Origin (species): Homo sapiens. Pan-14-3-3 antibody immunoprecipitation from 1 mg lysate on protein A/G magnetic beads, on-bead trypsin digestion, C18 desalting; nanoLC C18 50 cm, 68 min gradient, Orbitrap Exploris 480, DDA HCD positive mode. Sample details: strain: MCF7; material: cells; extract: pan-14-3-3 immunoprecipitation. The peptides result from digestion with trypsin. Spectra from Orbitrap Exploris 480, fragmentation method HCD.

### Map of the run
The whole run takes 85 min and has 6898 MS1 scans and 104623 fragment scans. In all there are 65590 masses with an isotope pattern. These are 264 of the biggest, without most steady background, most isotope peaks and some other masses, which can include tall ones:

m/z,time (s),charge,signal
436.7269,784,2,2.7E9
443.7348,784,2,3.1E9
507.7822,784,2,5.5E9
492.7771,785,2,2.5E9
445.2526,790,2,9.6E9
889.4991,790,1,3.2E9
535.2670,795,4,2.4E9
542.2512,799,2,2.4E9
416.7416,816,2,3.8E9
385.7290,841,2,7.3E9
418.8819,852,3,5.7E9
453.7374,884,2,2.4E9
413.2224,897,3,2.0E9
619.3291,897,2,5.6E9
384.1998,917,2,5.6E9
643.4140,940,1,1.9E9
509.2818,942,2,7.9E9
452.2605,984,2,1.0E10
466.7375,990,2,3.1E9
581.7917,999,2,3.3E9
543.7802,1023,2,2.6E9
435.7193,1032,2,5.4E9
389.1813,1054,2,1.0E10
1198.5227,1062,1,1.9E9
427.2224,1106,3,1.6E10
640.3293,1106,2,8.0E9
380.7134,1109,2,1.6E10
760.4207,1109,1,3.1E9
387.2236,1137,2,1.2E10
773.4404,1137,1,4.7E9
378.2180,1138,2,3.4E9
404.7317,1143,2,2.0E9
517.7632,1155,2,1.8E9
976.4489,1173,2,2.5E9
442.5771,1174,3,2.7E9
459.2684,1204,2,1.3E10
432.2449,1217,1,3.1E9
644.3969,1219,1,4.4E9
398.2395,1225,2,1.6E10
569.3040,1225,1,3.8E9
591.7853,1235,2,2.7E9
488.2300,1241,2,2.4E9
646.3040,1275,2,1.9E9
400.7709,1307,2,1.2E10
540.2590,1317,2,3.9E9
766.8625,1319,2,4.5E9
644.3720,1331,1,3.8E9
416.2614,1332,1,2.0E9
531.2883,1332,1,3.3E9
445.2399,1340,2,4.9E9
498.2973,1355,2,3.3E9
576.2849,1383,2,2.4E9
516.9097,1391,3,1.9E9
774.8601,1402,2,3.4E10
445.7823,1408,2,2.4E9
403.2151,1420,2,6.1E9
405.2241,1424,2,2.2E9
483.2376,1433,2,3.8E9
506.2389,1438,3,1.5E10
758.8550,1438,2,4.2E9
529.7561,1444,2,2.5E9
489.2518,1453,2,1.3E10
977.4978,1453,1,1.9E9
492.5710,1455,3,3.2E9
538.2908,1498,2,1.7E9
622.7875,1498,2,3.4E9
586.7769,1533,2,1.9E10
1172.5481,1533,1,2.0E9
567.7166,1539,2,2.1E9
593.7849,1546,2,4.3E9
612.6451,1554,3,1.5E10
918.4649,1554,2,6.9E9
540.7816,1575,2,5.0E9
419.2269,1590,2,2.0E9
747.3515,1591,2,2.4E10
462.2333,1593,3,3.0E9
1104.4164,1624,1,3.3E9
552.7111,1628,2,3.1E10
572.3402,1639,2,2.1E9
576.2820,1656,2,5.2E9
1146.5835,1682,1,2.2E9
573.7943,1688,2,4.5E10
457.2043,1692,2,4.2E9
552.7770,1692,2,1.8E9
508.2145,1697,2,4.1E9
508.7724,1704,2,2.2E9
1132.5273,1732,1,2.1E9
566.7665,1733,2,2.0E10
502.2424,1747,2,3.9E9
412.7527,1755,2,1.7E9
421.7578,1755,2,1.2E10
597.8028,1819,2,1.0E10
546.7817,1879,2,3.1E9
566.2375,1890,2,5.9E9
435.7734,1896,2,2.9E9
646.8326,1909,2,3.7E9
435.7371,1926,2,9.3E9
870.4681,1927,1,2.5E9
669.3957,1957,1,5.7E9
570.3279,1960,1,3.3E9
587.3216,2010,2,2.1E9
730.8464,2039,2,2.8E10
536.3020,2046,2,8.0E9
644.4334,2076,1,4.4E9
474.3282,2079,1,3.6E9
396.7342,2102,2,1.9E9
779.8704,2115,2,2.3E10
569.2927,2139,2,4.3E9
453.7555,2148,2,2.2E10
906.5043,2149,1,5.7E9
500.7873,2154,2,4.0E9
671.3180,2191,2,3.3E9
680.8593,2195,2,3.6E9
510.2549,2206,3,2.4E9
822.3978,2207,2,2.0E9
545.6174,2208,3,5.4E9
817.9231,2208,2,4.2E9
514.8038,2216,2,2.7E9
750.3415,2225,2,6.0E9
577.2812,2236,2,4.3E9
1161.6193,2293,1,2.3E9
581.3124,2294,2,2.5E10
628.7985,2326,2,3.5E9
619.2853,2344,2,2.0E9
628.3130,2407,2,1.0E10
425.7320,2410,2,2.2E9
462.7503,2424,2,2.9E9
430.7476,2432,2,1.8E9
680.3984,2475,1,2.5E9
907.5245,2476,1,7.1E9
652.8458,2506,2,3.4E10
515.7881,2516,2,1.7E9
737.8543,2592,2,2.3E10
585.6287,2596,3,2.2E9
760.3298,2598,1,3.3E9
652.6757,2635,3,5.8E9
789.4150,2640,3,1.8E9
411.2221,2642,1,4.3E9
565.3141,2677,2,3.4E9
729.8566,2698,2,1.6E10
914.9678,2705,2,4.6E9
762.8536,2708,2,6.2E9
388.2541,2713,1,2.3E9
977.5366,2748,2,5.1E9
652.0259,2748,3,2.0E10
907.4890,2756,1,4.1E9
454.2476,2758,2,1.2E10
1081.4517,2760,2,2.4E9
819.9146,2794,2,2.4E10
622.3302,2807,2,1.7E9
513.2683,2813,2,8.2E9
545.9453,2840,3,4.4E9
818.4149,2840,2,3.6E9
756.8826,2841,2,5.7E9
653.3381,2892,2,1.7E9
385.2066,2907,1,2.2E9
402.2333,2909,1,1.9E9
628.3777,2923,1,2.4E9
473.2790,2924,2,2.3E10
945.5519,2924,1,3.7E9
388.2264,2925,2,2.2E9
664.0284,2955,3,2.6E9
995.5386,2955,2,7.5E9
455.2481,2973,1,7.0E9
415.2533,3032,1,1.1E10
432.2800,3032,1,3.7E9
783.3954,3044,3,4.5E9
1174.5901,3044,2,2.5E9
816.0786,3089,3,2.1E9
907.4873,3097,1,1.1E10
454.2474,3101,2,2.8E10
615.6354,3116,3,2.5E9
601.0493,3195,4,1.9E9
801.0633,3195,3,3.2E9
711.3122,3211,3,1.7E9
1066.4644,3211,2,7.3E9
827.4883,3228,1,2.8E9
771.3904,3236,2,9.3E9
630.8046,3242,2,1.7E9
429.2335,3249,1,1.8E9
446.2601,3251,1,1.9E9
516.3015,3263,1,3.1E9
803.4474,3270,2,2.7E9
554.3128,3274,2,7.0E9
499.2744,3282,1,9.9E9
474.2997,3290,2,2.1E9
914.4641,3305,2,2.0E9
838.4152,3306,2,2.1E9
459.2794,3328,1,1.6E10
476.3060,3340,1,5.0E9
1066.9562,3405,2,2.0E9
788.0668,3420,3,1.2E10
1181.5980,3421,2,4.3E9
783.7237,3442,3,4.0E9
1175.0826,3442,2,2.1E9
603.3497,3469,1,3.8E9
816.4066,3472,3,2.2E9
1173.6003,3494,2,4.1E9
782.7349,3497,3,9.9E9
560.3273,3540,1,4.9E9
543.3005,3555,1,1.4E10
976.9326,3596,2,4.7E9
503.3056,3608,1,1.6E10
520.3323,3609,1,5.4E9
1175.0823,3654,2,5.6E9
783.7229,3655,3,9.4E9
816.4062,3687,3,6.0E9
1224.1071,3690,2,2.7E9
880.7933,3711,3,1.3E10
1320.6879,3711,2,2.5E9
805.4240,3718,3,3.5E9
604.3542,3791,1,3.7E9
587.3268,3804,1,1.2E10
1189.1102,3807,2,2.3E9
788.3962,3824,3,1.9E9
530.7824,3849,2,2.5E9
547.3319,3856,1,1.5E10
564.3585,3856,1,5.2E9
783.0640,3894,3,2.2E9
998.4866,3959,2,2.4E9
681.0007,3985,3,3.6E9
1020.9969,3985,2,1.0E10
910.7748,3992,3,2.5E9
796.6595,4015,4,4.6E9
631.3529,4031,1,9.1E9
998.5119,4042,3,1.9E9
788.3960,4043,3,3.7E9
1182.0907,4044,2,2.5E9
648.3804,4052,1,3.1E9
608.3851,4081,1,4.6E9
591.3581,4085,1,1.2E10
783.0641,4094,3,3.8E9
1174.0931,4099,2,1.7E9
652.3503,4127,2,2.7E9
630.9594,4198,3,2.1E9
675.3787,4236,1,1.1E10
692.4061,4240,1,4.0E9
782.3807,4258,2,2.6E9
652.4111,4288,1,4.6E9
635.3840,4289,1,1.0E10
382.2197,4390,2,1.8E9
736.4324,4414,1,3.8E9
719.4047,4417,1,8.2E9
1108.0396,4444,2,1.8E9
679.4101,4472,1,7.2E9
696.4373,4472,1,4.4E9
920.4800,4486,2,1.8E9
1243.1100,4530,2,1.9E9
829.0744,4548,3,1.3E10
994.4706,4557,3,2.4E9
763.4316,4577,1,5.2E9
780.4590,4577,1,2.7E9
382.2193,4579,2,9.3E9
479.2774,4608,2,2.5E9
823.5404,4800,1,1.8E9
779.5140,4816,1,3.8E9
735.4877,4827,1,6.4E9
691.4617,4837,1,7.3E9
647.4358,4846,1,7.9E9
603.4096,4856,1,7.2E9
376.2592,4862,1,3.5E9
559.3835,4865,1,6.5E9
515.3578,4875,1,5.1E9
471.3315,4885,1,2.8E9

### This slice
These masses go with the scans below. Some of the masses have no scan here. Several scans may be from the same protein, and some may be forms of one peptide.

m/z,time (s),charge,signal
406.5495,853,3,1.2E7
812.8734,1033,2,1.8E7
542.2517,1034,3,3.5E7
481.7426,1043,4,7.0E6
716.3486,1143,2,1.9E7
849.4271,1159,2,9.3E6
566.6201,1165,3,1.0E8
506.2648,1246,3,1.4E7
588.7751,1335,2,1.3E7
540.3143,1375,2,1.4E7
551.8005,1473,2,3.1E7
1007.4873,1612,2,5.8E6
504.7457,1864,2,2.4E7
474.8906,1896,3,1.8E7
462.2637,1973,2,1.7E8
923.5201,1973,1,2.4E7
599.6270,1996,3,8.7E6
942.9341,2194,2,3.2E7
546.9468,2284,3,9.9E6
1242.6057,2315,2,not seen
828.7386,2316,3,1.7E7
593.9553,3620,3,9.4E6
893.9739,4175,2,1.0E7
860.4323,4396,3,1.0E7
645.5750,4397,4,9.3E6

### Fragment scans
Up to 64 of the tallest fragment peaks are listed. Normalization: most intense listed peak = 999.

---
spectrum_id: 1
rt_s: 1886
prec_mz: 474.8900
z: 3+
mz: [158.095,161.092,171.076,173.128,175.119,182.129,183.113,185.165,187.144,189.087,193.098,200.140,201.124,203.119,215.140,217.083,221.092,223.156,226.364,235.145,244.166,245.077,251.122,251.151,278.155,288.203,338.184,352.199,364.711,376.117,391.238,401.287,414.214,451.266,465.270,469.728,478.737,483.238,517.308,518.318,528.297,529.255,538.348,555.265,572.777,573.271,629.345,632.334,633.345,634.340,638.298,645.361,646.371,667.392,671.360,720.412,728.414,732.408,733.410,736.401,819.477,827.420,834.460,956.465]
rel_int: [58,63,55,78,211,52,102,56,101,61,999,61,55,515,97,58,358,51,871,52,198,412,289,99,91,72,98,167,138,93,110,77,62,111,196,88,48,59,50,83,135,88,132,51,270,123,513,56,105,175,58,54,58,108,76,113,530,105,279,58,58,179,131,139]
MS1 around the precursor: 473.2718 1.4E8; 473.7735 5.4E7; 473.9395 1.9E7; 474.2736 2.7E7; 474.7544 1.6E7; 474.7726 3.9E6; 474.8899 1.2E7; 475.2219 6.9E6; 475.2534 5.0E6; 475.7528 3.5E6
Rank 1: FMSTEC[Carbamidomethyl]EHLIR
Confidence: 99%
Fragment assignments: 158.095 is y1-NH3+, 175.119 is y1+, 251.122 is a2+, 288.203 is y2+, 401.287 is y3+, 414.214 is y6++, 469.728 is y7-H2O++, 478.737 is y7++, 529.255 is y8++, 538.348 is y4+, 572.777 is y9++, 638.298 is y10++, 667.392 is y5+, 827.420 is y6+, 956.465 is y7+

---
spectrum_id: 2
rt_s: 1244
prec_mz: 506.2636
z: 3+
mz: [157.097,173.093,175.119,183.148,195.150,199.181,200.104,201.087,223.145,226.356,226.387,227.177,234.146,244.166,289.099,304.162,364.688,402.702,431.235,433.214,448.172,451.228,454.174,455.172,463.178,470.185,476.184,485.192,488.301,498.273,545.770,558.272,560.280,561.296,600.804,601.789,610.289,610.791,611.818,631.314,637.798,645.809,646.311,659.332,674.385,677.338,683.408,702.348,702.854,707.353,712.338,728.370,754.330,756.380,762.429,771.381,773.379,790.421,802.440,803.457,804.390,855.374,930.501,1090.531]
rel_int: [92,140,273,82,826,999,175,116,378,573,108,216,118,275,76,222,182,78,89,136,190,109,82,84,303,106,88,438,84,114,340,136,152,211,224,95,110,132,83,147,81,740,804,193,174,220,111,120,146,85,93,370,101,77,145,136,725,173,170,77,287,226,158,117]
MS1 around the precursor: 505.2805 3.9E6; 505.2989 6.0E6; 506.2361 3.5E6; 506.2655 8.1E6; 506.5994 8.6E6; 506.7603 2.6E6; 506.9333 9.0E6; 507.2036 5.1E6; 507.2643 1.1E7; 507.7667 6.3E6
Rank 1: LIAEC[Carbamidomethyl]QQLKEER
Confidence: 99%
Fragment assignments: 175.119 is y1+, 199.181 is a2+, 227.177 is b2+, 304.162 is y2+, 545.770 is y8++, 561.296 is y4+, 610.289 is y9++, 610.791 is y9++ iso1, 645.809 is y10++, 646.311 is y10++ iso1, 674.385 is y5+, 702.348 is y11++, 702.854 is y11++ iso1, 802.440 is y6+, 930.501 is y7+, 1090.531 is y8+

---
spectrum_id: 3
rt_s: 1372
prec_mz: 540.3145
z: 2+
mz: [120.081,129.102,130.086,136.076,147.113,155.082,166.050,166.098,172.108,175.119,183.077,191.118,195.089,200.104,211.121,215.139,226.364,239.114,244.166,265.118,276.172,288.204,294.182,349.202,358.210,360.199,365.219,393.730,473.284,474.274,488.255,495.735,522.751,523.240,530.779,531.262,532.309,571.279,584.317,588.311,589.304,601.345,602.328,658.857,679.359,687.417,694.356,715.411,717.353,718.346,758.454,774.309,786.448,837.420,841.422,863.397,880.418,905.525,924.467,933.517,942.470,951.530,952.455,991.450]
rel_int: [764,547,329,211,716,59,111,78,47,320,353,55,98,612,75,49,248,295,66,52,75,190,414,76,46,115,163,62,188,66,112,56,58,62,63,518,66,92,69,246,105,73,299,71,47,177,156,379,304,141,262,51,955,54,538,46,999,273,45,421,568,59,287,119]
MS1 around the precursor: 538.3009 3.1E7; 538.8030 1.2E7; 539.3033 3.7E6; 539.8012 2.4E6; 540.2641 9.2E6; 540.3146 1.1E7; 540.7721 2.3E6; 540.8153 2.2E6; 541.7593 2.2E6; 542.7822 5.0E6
Rank 1: RISGTSIAFK
Confidence: 90%
Fragment assignments: 120.081 is F immonium, 129.102 is y1-H2O+, 130.086 is y1-NH3+, 147.113 is y1+, 276.172 is y2-H2O+, 294.182 is y2+, 349.202 is b7-H2O++, 358.210 is b7++, 365.219 is y3+, 393.730 is b8++, 584.317 is b6-H2O+, 602.328 is b6+, 687.417 is a7+, 715.411 is b7+, 758.454 is a8+, 786.448 is b8+, 905.525 is a9+, 933.517 is b9+

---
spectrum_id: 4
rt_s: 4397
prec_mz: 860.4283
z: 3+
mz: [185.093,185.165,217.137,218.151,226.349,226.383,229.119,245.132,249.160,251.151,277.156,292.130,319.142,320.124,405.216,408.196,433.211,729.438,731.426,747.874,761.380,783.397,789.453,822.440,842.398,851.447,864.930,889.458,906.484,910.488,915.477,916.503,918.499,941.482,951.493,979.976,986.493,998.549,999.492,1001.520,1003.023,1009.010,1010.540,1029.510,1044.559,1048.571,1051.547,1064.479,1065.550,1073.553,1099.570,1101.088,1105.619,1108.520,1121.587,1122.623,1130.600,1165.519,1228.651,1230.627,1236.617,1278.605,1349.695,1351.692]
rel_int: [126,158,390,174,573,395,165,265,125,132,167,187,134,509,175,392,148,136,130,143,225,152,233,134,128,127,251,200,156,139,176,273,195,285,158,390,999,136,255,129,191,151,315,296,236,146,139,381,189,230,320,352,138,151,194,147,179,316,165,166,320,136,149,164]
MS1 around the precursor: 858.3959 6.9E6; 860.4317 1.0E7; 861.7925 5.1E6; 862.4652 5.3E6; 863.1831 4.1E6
Rank 1: MIYLVTEYASGGEIFDHLVAHGR selected as M+1
Confidence: 90%
Fragment assignments: 217.137 is a2+, 245.132 is b2+, 408.196 is b3+, 747.874 is y14++, 783.397 is y15++, 789.453 is y7+, 864.930 is y16++, 979.976 is y18++, 1029.510 is y19++, 1051.547 is y9+

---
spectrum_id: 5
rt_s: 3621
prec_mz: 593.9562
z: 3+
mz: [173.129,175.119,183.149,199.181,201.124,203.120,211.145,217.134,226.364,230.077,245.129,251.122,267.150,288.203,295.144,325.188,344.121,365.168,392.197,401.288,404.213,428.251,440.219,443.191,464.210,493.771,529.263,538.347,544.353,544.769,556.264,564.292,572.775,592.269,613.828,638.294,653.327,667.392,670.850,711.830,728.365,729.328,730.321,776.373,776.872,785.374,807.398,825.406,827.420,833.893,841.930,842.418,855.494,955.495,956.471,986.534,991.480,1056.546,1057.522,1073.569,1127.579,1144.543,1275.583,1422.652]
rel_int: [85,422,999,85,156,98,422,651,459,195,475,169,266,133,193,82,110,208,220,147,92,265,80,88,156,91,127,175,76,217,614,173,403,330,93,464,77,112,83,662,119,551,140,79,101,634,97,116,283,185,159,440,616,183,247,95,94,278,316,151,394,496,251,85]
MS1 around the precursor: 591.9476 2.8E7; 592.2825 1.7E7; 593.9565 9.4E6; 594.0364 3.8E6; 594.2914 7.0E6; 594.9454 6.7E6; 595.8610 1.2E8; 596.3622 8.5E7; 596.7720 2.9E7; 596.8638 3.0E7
Relative to scan 1, the neutral mass is about 357.20 Da heavier. The peaks in common include scan 1's y3+, y4+, y5+, y6+, y7+, y8++, y9++ and y10++.
Rank 1: IPFFMSTEC[Carbamidomethyl]EHLIR
Confidence: 99%
Fragment assignments: 175.119 is y1+, 183.149 is a2+, 211.145 is b2+, 217.134 is internal-PF-CO, 245.129 is internal-PF, 267.150 is internal-FF-CO, 288.203 is y2+, 295.144 is internal-FF, 392.197 is internal-PFF, 401.288 is y3+, 529.263 is y8++, 538.347 is y4+, 556.264 is y13+++, 572.775 is y9++, 638.294 is y10++, 667.392 is y5+, 711.830 is y11++, 827.420 is y6+, 833.893 is y13++, 956.471 is y7+, 1144.543 is y9+, 1275.583 is y10+, 1422.652 is y11+

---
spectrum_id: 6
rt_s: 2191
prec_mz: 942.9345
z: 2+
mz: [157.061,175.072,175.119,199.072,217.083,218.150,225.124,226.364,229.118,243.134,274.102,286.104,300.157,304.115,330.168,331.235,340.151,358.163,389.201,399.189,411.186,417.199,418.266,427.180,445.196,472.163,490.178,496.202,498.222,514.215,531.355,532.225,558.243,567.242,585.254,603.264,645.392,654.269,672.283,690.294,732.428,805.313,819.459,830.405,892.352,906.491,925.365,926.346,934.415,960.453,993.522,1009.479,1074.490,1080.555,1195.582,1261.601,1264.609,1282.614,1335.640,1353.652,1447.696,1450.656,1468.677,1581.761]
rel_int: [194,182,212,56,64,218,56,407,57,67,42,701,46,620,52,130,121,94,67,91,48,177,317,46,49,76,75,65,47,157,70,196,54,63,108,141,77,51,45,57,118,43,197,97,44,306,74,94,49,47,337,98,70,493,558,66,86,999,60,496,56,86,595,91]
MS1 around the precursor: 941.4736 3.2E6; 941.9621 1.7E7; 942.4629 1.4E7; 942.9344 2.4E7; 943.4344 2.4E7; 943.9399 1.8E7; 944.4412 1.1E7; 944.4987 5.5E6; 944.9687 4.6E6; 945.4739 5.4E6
Rank 1: SSELDASDSSSSSNLSLAK
Confidence: 99%
Fragment assignments: 157.061 is b2-H2O+, 175.072 is b2+, 199.072 is internal-SE-H2O, 217.083 is internal-SE, 218.150 is y2+, 225.124 is internal-EL-H2O, 229.118 is internal-LD, 243.134 is internal-EL, 274.102 is internal-DAS, 286.104 is b3-H2O+, 300.157 is internal-LDA, 304.115 is b3+, 330.168 is internal-SEL, 331.235 is y3+, 340.151 is internal-ELD-H2O, 358.163 is internal-ELD, 389.201 is a4+, 399.189 is b4-H2O+, 417.199 is b4+, 418.266 is y4+, 445.196 is internal-SELD, 514.215 is b5-H2O+, 531.355 is y5+, 532.225 is b5+, 585.254 is b6-H2O+, 603.264 is b6+, 645.392 is y6+, 672.283 is b7-H2O+, 690.294 is b7+, 732.428 is y7+, 819.459 is y8+, 892.352 is b9+, 906.491 is y9+, 993.522 is y10+, 1080.555 is y11+, 1195.582 is y12+, 1264.609 is y13-H2O+, 1282.614 is y13+, 1335.640 is y14-H2O+, 1353.652 is y14+, 1450.656 is y15-H2O+, 1468.677 is y15+, 1581.761 is y16+

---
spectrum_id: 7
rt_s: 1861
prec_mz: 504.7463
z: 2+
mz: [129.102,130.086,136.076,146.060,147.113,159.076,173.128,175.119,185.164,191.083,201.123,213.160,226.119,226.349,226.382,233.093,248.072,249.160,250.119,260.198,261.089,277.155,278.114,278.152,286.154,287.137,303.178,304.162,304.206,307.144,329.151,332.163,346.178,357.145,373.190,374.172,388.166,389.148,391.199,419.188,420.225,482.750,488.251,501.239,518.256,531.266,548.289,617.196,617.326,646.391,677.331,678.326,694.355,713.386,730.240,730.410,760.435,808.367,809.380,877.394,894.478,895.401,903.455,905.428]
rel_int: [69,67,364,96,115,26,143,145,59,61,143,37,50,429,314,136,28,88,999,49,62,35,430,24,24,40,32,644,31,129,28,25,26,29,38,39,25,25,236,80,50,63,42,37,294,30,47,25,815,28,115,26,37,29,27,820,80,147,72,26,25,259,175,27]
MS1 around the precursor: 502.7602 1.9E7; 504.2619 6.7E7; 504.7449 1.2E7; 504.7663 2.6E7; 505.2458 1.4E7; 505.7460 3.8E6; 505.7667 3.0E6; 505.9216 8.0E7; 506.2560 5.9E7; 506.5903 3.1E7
Rank 1: LSMEQIC[Carbamidomethyl]K
Confidence: 90%
Fragment assignments: 129.102 is y1-H2O+, 130.086 is y1-NH3+, 147.113 is y1+, 173.128 is a2+, 201.123 is b2+, 307.144 is y2+, 332.163 is b3+, 420.225 is y3+, 548.289 is y4+, 677.331 is y5+, 808.367 is y6+, 877.394 is y7-H2O+, 895.401 is y7+
Another precursor seems to contribute: NYIVVDER/2 at m/z 504.26, with 175.119 is y1+, 278.114 is b2+, 304.162 is y2+, 391.199 is b3+, 419.188 is y3+, 518.256 is y4+, 617.326 is y5+, 730.410 is y6+

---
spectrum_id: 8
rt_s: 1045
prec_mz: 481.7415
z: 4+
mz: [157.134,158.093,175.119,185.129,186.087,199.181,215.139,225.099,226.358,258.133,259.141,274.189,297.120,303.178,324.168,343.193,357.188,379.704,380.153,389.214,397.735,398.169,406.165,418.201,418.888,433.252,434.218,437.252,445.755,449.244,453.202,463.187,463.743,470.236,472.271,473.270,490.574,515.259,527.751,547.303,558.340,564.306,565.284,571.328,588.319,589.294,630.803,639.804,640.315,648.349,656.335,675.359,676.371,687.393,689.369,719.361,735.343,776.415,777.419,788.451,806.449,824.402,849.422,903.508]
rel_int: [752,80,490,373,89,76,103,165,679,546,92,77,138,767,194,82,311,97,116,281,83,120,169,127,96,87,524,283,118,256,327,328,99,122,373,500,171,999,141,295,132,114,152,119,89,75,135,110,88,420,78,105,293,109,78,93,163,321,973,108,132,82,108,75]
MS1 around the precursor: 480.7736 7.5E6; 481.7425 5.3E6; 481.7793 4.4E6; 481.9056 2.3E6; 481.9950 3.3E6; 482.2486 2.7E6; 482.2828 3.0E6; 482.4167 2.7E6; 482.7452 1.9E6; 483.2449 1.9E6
Rank 1: HSVIQN[Deamidated]GKENSTIPDQR
Confidence: 65%
Other candidates: HSVIQNGKEN[Deamidated]STIPDQR (prob. 10%)
These differ only in where the modification sits.
Fragment assignments (best match): 158.093 is y1-NH3+, 175.119 is y1+, 225.099 is b2+, 258.133 is y4++, 303.178 is y2+, 324.168 is b3+, 418.201 is y3+, 437.252 is b4+, 515.259 is y4+, 547.303 is b5-H2O+, 639.804 is b12-H2O++

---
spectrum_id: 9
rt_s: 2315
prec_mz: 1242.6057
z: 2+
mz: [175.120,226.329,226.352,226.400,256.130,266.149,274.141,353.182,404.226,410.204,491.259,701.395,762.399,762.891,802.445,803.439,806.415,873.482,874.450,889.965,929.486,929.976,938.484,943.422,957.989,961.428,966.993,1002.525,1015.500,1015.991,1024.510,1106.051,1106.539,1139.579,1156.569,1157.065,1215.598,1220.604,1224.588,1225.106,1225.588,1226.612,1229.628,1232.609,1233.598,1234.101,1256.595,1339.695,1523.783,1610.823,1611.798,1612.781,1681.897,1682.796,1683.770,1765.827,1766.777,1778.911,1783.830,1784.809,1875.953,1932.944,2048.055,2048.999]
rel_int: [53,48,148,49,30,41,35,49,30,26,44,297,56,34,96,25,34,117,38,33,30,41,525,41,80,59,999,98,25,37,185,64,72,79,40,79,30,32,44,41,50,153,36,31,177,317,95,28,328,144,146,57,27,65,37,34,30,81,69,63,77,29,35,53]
Rank 1: TATYN[Deamidated]GPPASPSLSHEATPLSQTR
Confidence: 99%
Fragment assignments: 175.120 is y1+, 256.130 is b3-H2O+, 266.149 is internal-PPA, 274.141 is b3+, 353.182 is internal-PPAS, 404.226 is y3+, 491.259 is y4+, 701.395 is y6+, 762.399 is y14++, 802.445 is y7+, 873.482 is y8+, 889.965 is y17++, 929.486 is y18-H2O++, 929.976 is y18-NH3++, 938.484 is y18++, 943.422 is b10-H2O+, 957.989 is y19-H2O++, 961.428 is b10+, 966.993 is y19++, 1002.525 is y9+, 1015.500 is y20-H2O++, 1015.991 is y20-NH3++, 1024.510 is y20++, 1106.051 is y21++, 1139.579 is y10+, 1156.569 is y22++, 1157.065 is y22++ iso1, 1226.612 is y11+, 1233.598 is p-H2O++, 1234.101 is p-NH3++, 1339.695 is y12+, 1523.783 is y14+, 1610.823 is y15+, 1765.827 is b18-H2O+, 1766.777 is b18-NH3+, 1778.911 is y17+, 1783.830 is b18+, 1875.953 is y18+

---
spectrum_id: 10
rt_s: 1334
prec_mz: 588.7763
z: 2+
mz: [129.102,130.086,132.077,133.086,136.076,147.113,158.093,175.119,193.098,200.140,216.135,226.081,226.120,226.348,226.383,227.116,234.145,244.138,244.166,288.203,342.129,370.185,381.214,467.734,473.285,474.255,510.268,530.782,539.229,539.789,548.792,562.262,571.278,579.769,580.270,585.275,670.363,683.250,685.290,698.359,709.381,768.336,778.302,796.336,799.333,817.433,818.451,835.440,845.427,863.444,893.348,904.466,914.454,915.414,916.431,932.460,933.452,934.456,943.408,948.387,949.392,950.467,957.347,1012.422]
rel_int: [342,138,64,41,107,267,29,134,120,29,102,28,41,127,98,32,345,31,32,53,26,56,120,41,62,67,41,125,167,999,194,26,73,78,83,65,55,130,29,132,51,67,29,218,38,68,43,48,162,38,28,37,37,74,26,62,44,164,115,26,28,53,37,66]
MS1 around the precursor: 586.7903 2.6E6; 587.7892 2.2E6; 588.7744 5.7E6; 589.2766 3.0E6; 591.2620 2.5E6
Rank 1: SRGS[Phospho]TNLFSK
Confidence: 95%
Fragment assignments: 129.102 is y1-H2O+, 130.086 is y1-NH3+, 147.113 is y1+, 216.135 is y2-H2O+, 227.116 is b2-NH3+, 234.145 is y2+, 244.138 is b2+, 342.129 is b6++, 370.185 is b4-H3PO4+, 381.214 is y3+, 539.789 is p-H3PO4++, 579.769 is p-H2O++, 580.270 is p-H2O++ iso1, 585.275 is b6-H3PO4+, 683.250 is b6+, 698.359 is b7-H3PO4+, 709.381 is y6+, 768.336 is a7+, 796.336 is b7+, 835.440 is y8-H3PO4+, 845.427 is b8-H3PO4+, 915.414 is a8+, 932.460 is b9-H3PO4+, 943.408 is b8+, 1012.422 is b9-H2O+

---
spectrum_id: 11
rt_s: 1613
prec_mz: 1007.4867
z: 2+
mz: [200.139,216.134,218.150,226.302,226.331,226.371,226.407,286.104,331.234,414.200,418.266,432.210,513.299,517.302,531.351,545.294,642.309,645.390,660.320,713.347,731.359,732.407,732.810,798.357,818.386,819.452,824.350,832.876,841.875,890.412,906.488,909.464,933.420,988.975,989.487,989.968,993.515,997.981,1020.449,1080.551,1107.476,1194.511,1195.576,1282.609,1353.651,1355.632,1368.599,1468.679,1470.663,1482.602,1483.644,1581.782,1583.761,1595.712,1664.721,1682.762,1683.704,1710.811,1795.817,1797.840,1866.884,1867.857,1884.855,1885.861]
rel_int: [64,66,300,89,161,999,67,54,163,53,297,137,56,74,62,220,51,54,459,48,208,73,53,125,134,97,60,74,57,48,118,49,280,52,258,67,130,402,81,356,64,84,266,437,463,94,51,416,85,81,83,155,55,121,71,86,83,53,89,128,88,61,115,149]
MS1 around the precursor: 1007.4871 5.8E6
Rank 1: KSSELDASDSSSSSNLSLAK selected as M+1
Confidence: 99%
Fragment assignments: 200.139 is y2-H2O+, 216.134 is b2+, 218.150 is y2+, 331.234 is y3+, 414.200 is b4-H2O+, 418.266 is y4+, 432.210 is b4+, 517.302 is a5+, 531.351 is y5+, 545.294 is b5+, 642.309 is b6-H2O+, 645.390 is y6+, 660.320 is b6+, 713.347 is b7-H2O+, 731.359 is b7+, 732.810 is b15-H2O++, 798.357 is b16++, 818.386 is b8+, 819.452 is y8+, 832.876 is b17-H2O++, 841.875 is b17++, 890.412 is y18-H2O++, 906.488 is y9+, 933.420 is b9+, 993.515 is y10+, 997.981 is p-H2O++, 1020.449 is b10+, 1080.551 is y11+, 1107.476 is b11+, 1194.511 is b12+, 1195.576 is y12+, 1282.609 is y13+, 1353.651 is y14+, 1368.599 is b14+, 1468.679 is y15+, 1482.602 is b15+, 1581.782 is y16+, 1595.712 is b16+, 1664.721 is b17-H2O+, 1682.762 is b17+, 1710.811 is y17+, 1795.817 is b18+, 1797.840 is y18+, 1866.884 is b19+, 1867.857 is y19-NH3+, 1884.855 is y19+, 1885.861 is y19+ iso1

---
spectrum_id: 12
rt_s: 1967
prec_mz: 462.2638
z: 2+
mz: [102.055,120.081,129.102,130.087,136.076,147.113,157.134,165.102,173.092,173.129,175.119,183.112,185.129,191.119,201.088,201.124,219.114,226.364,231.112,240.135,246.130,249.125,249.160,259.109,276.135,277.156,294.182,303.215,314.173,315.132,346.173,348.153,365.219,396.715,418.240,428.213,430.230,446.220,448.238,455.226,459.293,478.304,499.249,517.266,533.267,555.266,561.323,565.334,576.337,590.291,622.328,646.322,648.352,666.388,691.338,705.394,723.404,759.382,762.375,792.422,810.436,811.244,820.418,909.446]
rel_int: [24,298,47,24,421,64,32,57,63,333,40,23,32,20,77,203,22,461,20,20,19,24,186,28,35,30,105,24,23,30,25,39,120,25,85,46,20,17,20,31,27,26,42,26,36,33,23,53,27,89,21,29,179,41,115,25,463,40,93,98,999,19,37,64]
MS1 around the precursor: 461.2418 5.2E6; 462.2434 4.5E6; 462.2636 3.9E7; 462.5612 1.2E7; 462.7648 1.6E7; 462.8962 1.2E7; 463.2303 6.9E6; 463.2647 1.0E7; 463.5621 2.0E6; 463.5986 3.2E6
Compared with scan 3, this peptide measures about 156.10 Da lighter. Shared peaks include scan 3's y1+, y2+ and y3+.
Rank 1: ISGTSIAFK
Confidence: 99%
Fragment assignments: 120.081 is F immonium, 129.102 is y1-H2O+, 130.087 is y1-NH3+, 147.113 is y1+, 157.134 is internal-IA-CO, 173.129 is a2+, 183.112 is b2-H2O+, 185.129 is internal-IA, 191.119 is internal-AF-CO, 201.124 is b2+, 219.114 is internal-AF, 240.135 is b3-H2O+, 277.156 is y2-NH3+, 294.182 is y2+, 365.219 is y3+, 396.715 is y8-H2O++, 428.213 is b5-H2O+, 478.304 is y4+, 565.334 is y5+, 666.388 is y6+, 705.394 is y7-H2O+, 723.404 is y7+, 792.422 is y8-H2O+, 810.436 is y8+

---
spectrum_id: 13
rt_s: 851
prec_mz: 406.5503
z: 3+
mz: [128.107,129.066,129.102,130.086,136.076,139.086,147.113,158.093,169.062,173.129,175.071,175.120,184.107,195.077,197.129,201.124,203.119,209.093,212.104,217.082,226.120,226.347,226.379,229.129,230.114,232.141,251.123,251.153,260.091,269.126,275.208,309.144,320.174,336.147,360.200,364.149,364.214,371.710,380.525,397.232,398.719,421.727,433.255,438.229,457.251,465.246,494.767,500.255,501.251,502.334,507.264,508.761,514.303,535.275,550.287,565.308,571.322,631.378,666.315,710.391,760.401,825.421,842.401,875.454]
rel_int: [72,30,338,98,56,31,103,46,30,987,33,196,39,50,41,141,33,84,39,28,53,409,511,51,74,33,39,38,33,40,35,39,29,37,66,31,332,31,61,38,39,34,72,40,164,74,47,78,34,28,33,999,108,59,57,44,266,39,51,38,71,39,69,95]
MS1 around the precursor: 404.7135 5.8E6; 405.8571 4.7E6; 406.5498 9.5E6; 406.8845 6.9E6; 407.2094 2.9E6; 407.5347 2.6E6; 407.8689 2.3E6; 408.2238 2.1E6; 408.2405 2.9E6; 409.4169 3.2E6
Rank 1: SISSDGRPLER selected as M+1
Confidence: 90%
Fragment assignments: 158.093 is y1-NH3+, 173.129 is a2+, 175.071 is internal-SS, 175.120 is y1+, 201.124 is b2+, 364.214 is y6++, 421.727 is y7++, 465.246 is y8++, 500.255 is y9-NH3++, 508.761 is y9++, 514.303 is y4+, 565.308 is y10++, 710.391 is y6-NH3+, 825.421 is y7-NH3+

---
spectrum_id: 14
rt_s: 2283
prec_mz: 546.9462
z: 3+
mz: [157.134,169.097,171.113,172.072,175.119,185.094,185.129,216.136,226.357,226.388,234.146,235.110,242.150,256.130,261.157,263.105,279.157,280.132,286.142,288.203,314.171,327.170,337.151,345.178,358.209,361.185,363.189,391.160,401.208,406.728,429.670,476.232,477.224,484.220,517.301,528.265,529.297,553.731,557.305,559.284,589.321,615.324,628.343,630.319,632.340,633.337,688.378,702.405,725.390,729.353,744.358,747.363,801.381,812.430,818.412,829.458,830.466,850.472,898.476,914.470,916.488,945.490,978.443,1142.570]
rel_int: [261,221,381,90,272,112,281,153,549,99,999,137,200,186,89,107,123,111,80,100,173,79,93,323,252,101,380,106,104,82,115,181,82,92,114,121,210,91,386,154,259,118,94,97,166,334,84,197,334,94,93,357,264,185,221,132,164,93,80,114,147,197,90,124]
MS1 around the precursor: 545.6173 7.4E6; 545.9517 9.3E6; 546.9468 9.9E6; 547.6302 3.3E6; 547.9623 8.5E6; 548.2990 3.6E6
Rank 1: GIAPASPMLGNASNPNK
Confidence: 90%
Fragment assignments: 171.113 is b2+, 242.150 is b3+, 261.157 is y2+, 358.209 is y3+, 559.284 is y5+, 630.319 is y6+, 744.358 is y7+, 801.381 is y8+, 914.470 is y9+, 1142.570 is y11+

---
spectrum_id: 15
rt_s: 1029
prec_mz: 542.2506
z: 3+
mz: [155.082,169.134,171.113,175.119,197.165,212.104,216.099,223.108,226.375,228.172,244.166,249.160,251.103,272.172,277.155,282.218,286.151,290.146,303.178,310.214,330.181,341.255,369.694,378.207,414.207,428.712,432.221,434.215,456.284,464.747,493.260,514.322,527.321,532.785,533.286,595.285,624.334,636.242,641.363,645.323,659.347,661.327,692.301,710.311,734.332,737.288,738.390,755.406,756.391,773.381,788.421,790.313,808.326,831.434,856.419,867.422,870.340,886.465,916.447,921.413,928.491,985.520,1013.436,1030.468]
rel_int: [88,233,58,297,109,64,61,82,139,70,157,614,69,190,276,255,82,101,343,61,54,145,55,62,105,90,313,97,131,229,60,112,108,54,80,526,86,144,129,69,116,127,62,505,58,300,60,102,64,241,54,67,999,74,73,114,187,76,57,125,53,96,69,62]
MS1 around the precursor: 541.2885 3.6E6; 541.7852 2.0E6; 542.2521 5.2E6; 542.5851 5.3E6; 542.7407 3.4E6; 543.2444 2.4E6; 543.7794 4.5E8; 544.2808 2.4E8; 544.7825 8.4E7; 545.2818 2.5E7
Rank 1: KVLDANNC[Carbamidomethyl]DYEQR
Confidence: 99%
Fragment assignments: 175.119 is y1+, 228.172 is b2+, 286.151 is y2-NH3+, 303.178 is y2+, 341.255 is b3+, 369.694 is b7-NH3++, 378.207 is b7++, 414.207 is y3-H2O+, 432.221 is y3+, 456.284 is b4+, 527.321 is b5+, 595.285 is y4+, 624.334 is b6-NH3+, 641.363 is b6+, 692.301 is y5-H2O+, 710.311 is y5+, 755.406 is b7+, 870.340 is y6+, 1013.436 is b9-NH3+, 1030.468 is b9+

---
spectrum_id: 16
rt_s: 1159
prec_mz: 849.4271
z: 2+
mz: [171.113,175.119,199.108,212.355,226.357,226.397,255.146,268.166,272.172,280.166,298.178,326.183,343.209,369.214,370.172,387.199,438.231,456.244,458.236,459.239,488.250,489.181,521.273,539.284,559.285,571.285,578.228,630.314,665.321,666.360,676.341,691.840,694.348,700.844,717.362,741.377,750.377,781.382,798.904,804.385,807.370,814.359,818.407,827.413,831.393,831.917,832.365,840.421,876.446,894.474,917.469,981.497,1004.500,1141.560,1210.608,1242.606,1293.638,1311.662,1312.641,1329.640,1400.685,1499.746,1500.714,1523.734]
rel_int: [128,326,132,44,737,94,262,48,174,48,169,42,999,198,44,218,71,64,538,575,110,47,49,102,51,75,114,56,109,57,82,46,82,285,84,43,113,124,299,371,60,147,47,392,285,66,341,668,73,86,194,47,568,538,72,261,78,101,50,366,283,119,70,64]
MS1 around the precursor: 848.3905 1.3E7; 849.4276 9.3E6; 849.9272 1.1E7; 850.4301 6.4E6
Rank 1: TPVASTHSISSAATPDR
Confidence: 99%
Fragment assignments: 171.113 is a2+, 175.119 is y1+, 199.108 is b2+, 268.166 is internal-PVA, 280.166 is b3-H2O+, 298.178 is b3+, 369.214 is b4+, 370.172 is y3-NH3+, 387.199 is y3+, 438.231 is b5-H2O+, 456.244 is b5+, 459.239 is y9++, 488.250 is y4+, 539.284 is b6-H2O+, 559.285 is y5+, 571.285 is y11++, 630.314 is y6+, 665.321 is y13++, 666.360 is a7+, 676.341 is b7-H2O+, 691.840 is y14-H2O++, 694.348 is b7+, 700.844 is y14++, 717.362 is y7+, 741.377 is y15-H2O++, 750.377 is y15++, 781.382 is b8+, 798.904 is y16++, 804.385 is y8+, 840.421 is p-H2O++, 876.446 is b9-H2O+, 894.474 is b9+, 917.469 is y9+, 981.497 is b10+, 1004.500 is y10+, 1141.560 is y11+, 1210.608 is b13+, 1242.606 is y12+, 1293.638 is b14-H2O+, 1311.662 is b14+, 1329.640 is y13+, 1400.685 is y14+, 1499.746 is y15+, 1523.734 is b16+

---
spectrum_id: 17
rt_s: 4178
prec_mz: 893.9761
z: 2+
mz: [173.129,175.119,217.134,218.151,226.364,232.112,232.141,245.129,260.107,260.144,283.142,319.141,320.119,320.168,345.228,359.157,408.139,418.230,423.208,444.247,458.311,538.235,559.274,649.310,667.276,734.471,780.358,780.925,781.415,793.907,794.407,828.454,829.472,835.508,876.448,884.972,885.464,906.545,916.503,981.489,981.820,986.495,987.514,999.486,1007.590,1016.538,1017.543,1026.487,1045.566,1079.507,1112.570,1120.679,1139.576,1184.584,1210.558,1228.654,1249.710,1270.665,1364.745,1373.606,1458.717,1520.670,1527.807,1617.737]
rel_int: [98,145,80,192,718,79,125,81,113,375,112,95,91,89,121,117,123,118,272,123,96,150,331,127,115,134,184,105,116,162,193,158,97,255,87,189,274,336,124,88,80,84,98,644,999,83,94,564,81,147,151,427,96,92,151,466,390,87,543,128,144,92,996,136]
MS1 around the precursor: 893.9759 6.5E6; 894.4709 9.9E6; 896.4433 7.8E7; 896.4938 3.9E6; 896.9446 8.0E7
Rank 1: MKYDEITATYLLLGR
Confidence: 99%
Fragment assignments: 175.119 is y1+, 232.141 is y2+, 260.144 is b2+, 345.228 is y3+, 408.139 is internal-YDE, 423.208 is b3+, 458.311 is y4+, 538.235 is b4+, 667.276 is b5+, 780.358 is b6+, 828.454 is y14++, 835.508 is y7+, 884.972 is p-H2O++, 885.464 is p-NH3++, 906.545 is y8+, 1007.590 is y9+, 1120.679 is y10+, 1249.710 is y11+, 1364.745 is y12+, 1527.807 is y13+

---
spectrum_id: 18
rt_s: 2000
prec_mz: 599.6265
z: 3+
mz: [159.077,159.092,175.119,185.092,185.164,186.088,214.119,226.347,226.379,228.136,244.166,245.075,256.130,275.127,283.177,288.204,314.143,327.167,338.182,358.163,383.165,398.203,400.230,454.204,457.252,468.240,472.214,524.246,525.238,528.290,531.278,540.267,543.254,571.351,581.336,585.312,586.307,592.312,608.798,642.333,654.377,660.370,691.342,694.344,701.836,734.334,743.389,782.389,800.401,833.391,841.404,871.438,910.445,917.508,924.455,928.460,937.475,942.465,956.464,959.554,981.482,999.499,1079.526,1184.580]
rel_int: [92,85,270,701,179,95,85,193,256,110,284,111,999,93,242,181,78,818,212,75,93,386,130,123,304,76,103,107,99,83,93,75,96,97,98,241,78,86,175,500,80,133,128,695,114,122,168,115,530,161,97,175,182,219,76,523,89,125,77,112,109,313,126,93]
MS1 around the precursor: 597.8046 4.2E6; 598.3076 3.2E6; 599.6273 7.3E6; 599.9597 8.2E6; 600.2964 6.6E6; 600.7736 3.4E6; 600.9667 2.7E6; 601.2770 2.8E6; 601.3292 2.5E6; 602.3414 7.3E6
Rank 1: [Acetyl]-AAAAASGAGGAAGAGTGGAGPAGR
Confidence: 99%
Fragment assignments: 159.077 is internal-AS, 175.119 is y1+, 185.092 is b2+, 186.088 is internal-GAG, 214.119 is internal-AAA, 228.136 is a3+, 256.130 is b3+, 327.167 is b4+, 398.203 is b5+, 400.230 is y4+, 457.252 is y5+, 524.246 is b7-H2O+, 528.290 is y6+, 585.312 is y7+, 642.333 is y8+, 782.389 is y10-H2O+, 800.401 is y10+, 871.438 is y11+, 910.445 is y12-H2O+, 928.460 is y12+, 981.482 is y13-H2O+, 999.499 is y13+, 1184.580 is y16+

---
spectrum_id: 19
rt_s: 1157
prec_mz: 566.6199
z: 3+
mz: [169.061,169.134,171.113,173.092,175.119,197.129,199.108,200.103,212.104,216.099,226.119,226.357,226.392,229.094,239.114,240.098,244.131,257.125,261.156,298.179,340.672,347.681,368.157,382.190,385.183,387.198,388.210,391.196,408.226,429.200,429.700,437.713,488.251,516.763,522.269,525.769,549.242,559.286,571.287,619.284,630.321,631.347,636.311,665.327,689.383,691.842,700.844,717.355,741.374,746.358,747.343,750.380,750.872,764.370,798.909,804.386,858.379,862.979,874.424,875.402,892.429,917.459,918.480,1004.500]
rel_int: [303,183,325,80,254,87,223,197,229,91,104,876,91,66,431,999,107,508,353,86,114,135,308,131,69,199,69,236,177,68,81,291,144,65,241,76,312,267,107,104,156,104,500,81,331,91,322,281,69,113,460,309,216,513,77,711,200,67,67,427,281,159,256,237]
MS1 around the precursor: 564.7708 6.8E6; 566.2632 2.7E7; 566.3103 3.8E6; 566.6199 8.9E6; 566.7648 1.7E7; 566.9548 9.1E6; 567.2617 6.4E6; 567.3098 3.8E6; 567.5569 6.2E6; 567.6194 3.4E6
Same neutral mass as scan 16, in a different charge state and at about the same time. Recurring here: that scan's y8+, y9+, y10+, y11++, y13++, y14++, y15++ and y16++.
Rank 1: TPVASTHSISSAATPDR
Confidence: 99%
Fragment assignments: 171.113 is a2+, 175.119 is y1+, 199.108 is b2+, 226.119 is internal-AAT-H2O, 244.131 is internal-AAT, 298.179 is b3+, 347.681 is b7++, 382.190 is b8-H2O++, 387.198 is y3+, 391.196 is b8++, 488.251 is y4+, 525.769 is b11-H2O++, 559.286 is y5+, 571.287 is y11++, 630.321 is y6+, 665.327 is y13++, 691.842 is y14-H2O++, 700.844 is y14++, 717.355 is y7+, 741.374 is y15-H2O++, 750.380 is y15++, 798.909 is y16++, 804.386 is y8+, 917.459 is y9+, 1004.500 is y10+

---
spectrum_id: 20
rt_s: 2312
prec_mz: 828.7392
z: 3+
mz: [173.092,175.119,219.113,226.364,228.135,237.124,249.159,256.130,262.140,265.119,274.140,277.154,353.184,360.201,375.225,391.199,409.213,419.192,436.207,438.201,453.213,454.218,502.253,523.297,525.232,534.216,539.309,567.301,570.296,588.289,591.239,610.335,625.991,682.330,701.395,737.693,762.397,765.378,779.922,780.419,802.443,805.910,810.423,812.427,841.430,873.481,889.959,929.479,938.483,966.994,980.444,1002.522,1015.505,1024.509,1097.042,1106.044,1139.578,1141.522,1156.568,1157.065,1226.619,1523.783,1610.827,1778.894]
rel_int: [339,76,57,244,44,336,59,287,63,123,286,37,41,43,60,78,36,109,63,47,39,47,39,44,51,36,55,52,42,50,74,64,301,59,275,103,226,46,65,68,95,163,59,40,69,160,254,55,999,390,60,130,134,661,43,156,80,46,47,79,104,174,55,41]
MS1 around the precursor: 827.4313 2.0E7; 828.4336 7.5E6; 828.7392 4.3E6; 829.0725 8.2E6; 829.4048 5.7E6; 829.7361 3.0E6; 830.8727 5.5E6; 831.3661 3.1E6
The same neutral mass as scan 9, at another charge and at about the same time. Shared peaks include scan 9's y15+, y17+, y17++, y18++, y19++, y20++, y21++ and y22++.
Rank 1: TATYN[Deamidated]GPPASPSLSHEATPLSQTR
Confidence: 99%
Fragment assignments: 173.092 is b2+, 175.119 is y1+, 237.124 is internal-TY-CO, 256.130 is b3-H2O+, 265.119 is internal-TY, 274.140 is b3+, 353.184 is internal-PPAS, 419.192 is b4-H2O+, 534.216 is b5-H2O+, 570.296 is y10++, 591.239 is b6-H2O+, 701.395 is y6+, 737.693 is y21+++, 762.397 is y14++, 802.443 is y7+, 805.910 is y15++, 841.430 is y16++, 873.481 is y8+, 889.959 is y17++, 929.479 is y18-H2O++, 938.483 is y18++, 966.994 is y19++, 1002.522 is y9+, 1015.505 is y20-H2O++, 1024.509 is y20++, 1097.042 is y21-H2O++, 1106.044 is y21++, 1139.578 is y10+, 1156.568 is y22++, 1157.065 is y22++ iso1, 1226.619 is y11+, 1523.783 is y14+, 1610.827 is y15+, 1778.894 is y17+

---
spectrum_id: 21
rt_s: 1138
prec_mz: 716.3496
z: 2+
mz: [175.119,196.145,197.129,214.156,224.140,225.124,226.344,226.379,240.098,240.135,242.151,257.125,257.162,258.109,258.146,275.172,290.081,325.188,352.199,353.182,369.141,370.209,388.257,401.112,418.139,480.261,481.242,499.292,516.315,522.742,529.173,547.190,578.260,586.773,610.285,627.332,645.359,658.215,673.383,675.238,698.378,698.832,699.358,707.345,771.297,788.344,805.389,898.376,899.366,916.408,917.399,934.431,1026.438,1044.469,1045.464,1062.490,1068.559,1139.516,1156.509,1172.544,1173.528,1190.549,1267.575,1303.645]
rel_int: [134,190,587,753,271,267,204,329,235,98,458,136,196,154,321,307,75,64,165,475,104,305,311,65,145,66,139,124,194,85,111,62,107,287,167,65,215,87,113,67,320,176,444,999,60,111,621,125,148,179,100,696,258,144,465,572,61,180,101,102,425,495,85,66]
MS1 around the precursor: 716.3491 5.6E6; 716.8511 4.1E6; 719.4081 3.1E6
Rank 1: QLQQEC[Carbamidomethyl]EQLQK
Confidence: 99%
Fragment assignments: 214.156 is a2+, 224.140 is b2-H2O+, 225.124 is b2-NH3+, 240.098 is internal-QE-H2O, 242.151 is b2+, 257.125 is internal-QQ, 257.162 is y2-H2O+, 258.109 is internal-QE, 258.146 is y2-NH3+, 275.172 is y2+, 290.081 is internal-EC[Carbamidomethyl], 352.199 is b3-H2O+, 353.182 is b3-NH3+, 370.209 is b3+, 388.257 is y3+, 418.139 is internal-QEC[Carbamidomethyl], 480.261 is b4-H2O+, 481.242 is b4-NH3+, 499.292 is y4-NH3+, 516.315 is y4+, 522.742 is y8-H2O++, 586.773 is y9-H2O++, 610.285 is b5-NH3+, 645.359 is y5+, 707.345 is p-H2O++, 805.389 is y6+, 898.376 is b7-H2O+, 899.366 is b7-NH3+, 917.399 is y7-NH3+, 934.431 is y7+, 1026.438 is b8-H2O+, 1045.464 is y8-NH3+, 1062.490 is y8+, 1139.516 is b9-H2O+, 1172.544 is y9-H2O+, 1173.528 is y9-NH3+, 1190.549 is y9+, 1267.575 is b10-H2O+, 1303.645 is y10+

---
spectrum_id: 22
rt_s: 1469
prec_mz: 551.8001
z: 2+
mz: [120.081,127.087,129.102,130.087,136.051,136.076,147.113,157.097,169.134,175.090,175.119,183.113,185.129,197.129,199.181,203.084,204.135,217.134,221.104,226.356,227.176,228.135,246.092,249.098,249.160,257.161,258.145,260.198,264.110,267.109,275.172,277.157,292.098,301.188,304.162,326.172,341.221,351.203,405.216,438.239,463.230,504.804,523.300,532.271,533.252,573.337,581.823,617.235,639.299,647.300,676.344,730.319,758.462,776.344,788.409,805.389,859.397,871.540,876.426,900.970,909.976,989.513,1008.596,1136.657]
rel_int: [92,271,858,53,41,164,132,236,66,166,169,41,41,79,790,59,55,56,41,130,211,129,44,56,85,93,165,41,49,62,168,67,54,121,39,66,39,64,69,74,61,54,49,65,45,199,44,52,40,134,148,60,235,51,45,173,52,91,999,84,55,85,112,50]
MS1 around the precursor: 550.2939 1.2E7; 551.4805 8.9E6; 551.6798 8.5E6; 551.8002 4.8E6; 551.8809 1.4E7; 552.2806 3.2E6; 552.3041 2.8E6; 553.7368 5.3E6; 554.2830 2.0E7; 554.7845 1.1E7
Relative to scan 2, the neutral mass is about 414.18 Da lighter. The peaks in common include that scan's b2+. Shifted by that mass: scan 2's y4+ to 147.113 (y1+ here), y5+ to 260.198 (y2+ here), y8+ to 676.344 (y5+ here).
Rank 1: LIAEC[Carbamidomethyl]QQLK
Confidence: 99%
Fragment assignments: 129.102 is y1-H2O+, 130.087 is y1-NH3+, 147.113 is y1+, 199.181 is a2+, 227.176 is b2+, 260.198 is y2+, 676.344 is y5+, 805.389 is y6+, 859.397 is y7-NH3+, 876.426 is y7+, 989.513 is y8+

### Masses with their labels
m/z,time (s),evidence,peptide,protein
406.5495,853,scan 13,SISSDGRPLER selected as M+1,-
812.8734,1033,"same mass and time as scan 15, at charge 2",KVLDANNC[Carbamidomethyl]DYEQR,MARK3
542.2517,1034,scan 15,KVLDANNC[Carbamidomethyl]DYEQR,MARK3
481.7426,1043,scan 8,HSVIQN[Deamidated]GKENSTIPDQR (uncertain),"MARK3, if the peptide is right"
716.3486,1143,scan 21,QLQQEC[Carbamidomethyl]EQLQK,SIK3
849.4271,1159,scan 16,TPVASTHSISSAATPDR,MARK3
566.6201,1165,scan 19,TPVASTHSISSAATPDR,MARK3
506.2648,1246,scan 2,LIAEC[Carbamidomethyl]QQLKEER,SIK3
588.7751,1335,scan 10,SRGS[Phospho]TNLFSK,MARK3
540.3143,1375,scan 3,RISGTSIAFK,MARK3 (or a close relative)
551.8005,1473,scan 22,LIAEC[Carbamidomethyl]QQLK,SIK3
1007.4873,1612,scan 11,KSSELDASDSSSSSNLSLAK selected as M+1,MARK3
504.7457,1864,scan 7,LSMEQIC[Carbamidomethyl]K,SIK3
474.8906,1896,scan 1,FMSTEC[Carbamidomethyl]EHLIR,SIK3
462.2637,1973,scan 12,ISGTSIAFK,MARK3 (or a close relative)
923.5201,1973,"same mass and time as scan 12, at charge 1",ISGTSIAFK,MARK3 (or a close relative)
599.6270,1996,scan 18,[Acetyl]-AAAAASGAGGAAGAGTGGAGPAGR,SIK3
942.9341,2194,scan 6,SSELDASDSSSSSNLSLAK,MARK3
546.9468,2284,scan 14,GIAPASPMLGNASNPNK,MARK3
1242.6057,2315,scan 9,TATYN[Deamidated]GPPASPSLSHEATPLSQTR,MARK3
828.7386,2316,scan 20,TATYN[Deamidated]GPPASPSLSHEATPLSQTR,MARK3
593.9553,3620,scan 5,IPFFMSTEC[Carbamidomethyl]EHLIR,SIK3
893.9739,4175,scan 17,MKYDEITATYLLLGR,MARK3
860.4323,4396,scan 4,MIYLVTEYASGGEIFDHLVAHGR selected as M+1,SIK3
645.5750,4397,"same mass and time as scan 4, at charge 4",MIYLVTEYASGGEIFDHLVAHGR selected as M+1,SIK3

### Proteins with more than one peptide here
- Scans 1, 2, 4, 5, 7, 18, 21 and 22: 8 peptides of Serine/threonine-protein kinase SIK3 (SIK3, Q9Y2K2). These scans cover residues 2-25, 137-159, 282-295, 306-313, 329-340 and 650-660 of its 1321 residues.
- Scans 3, 6, 9, 10, 11, 12, 14, 15, 16, 17, 19 and 20: 10 peptides of MAP/microtubule affinity-regulating kinase 3 (MARK3, P27448). These scans cover residues 352-386, 464-480, 536-552, 574-607, 681-693 and 732-741 of its 753 residues. 2 of the peptides could also come from a close relative. Scan 8 may belong here too.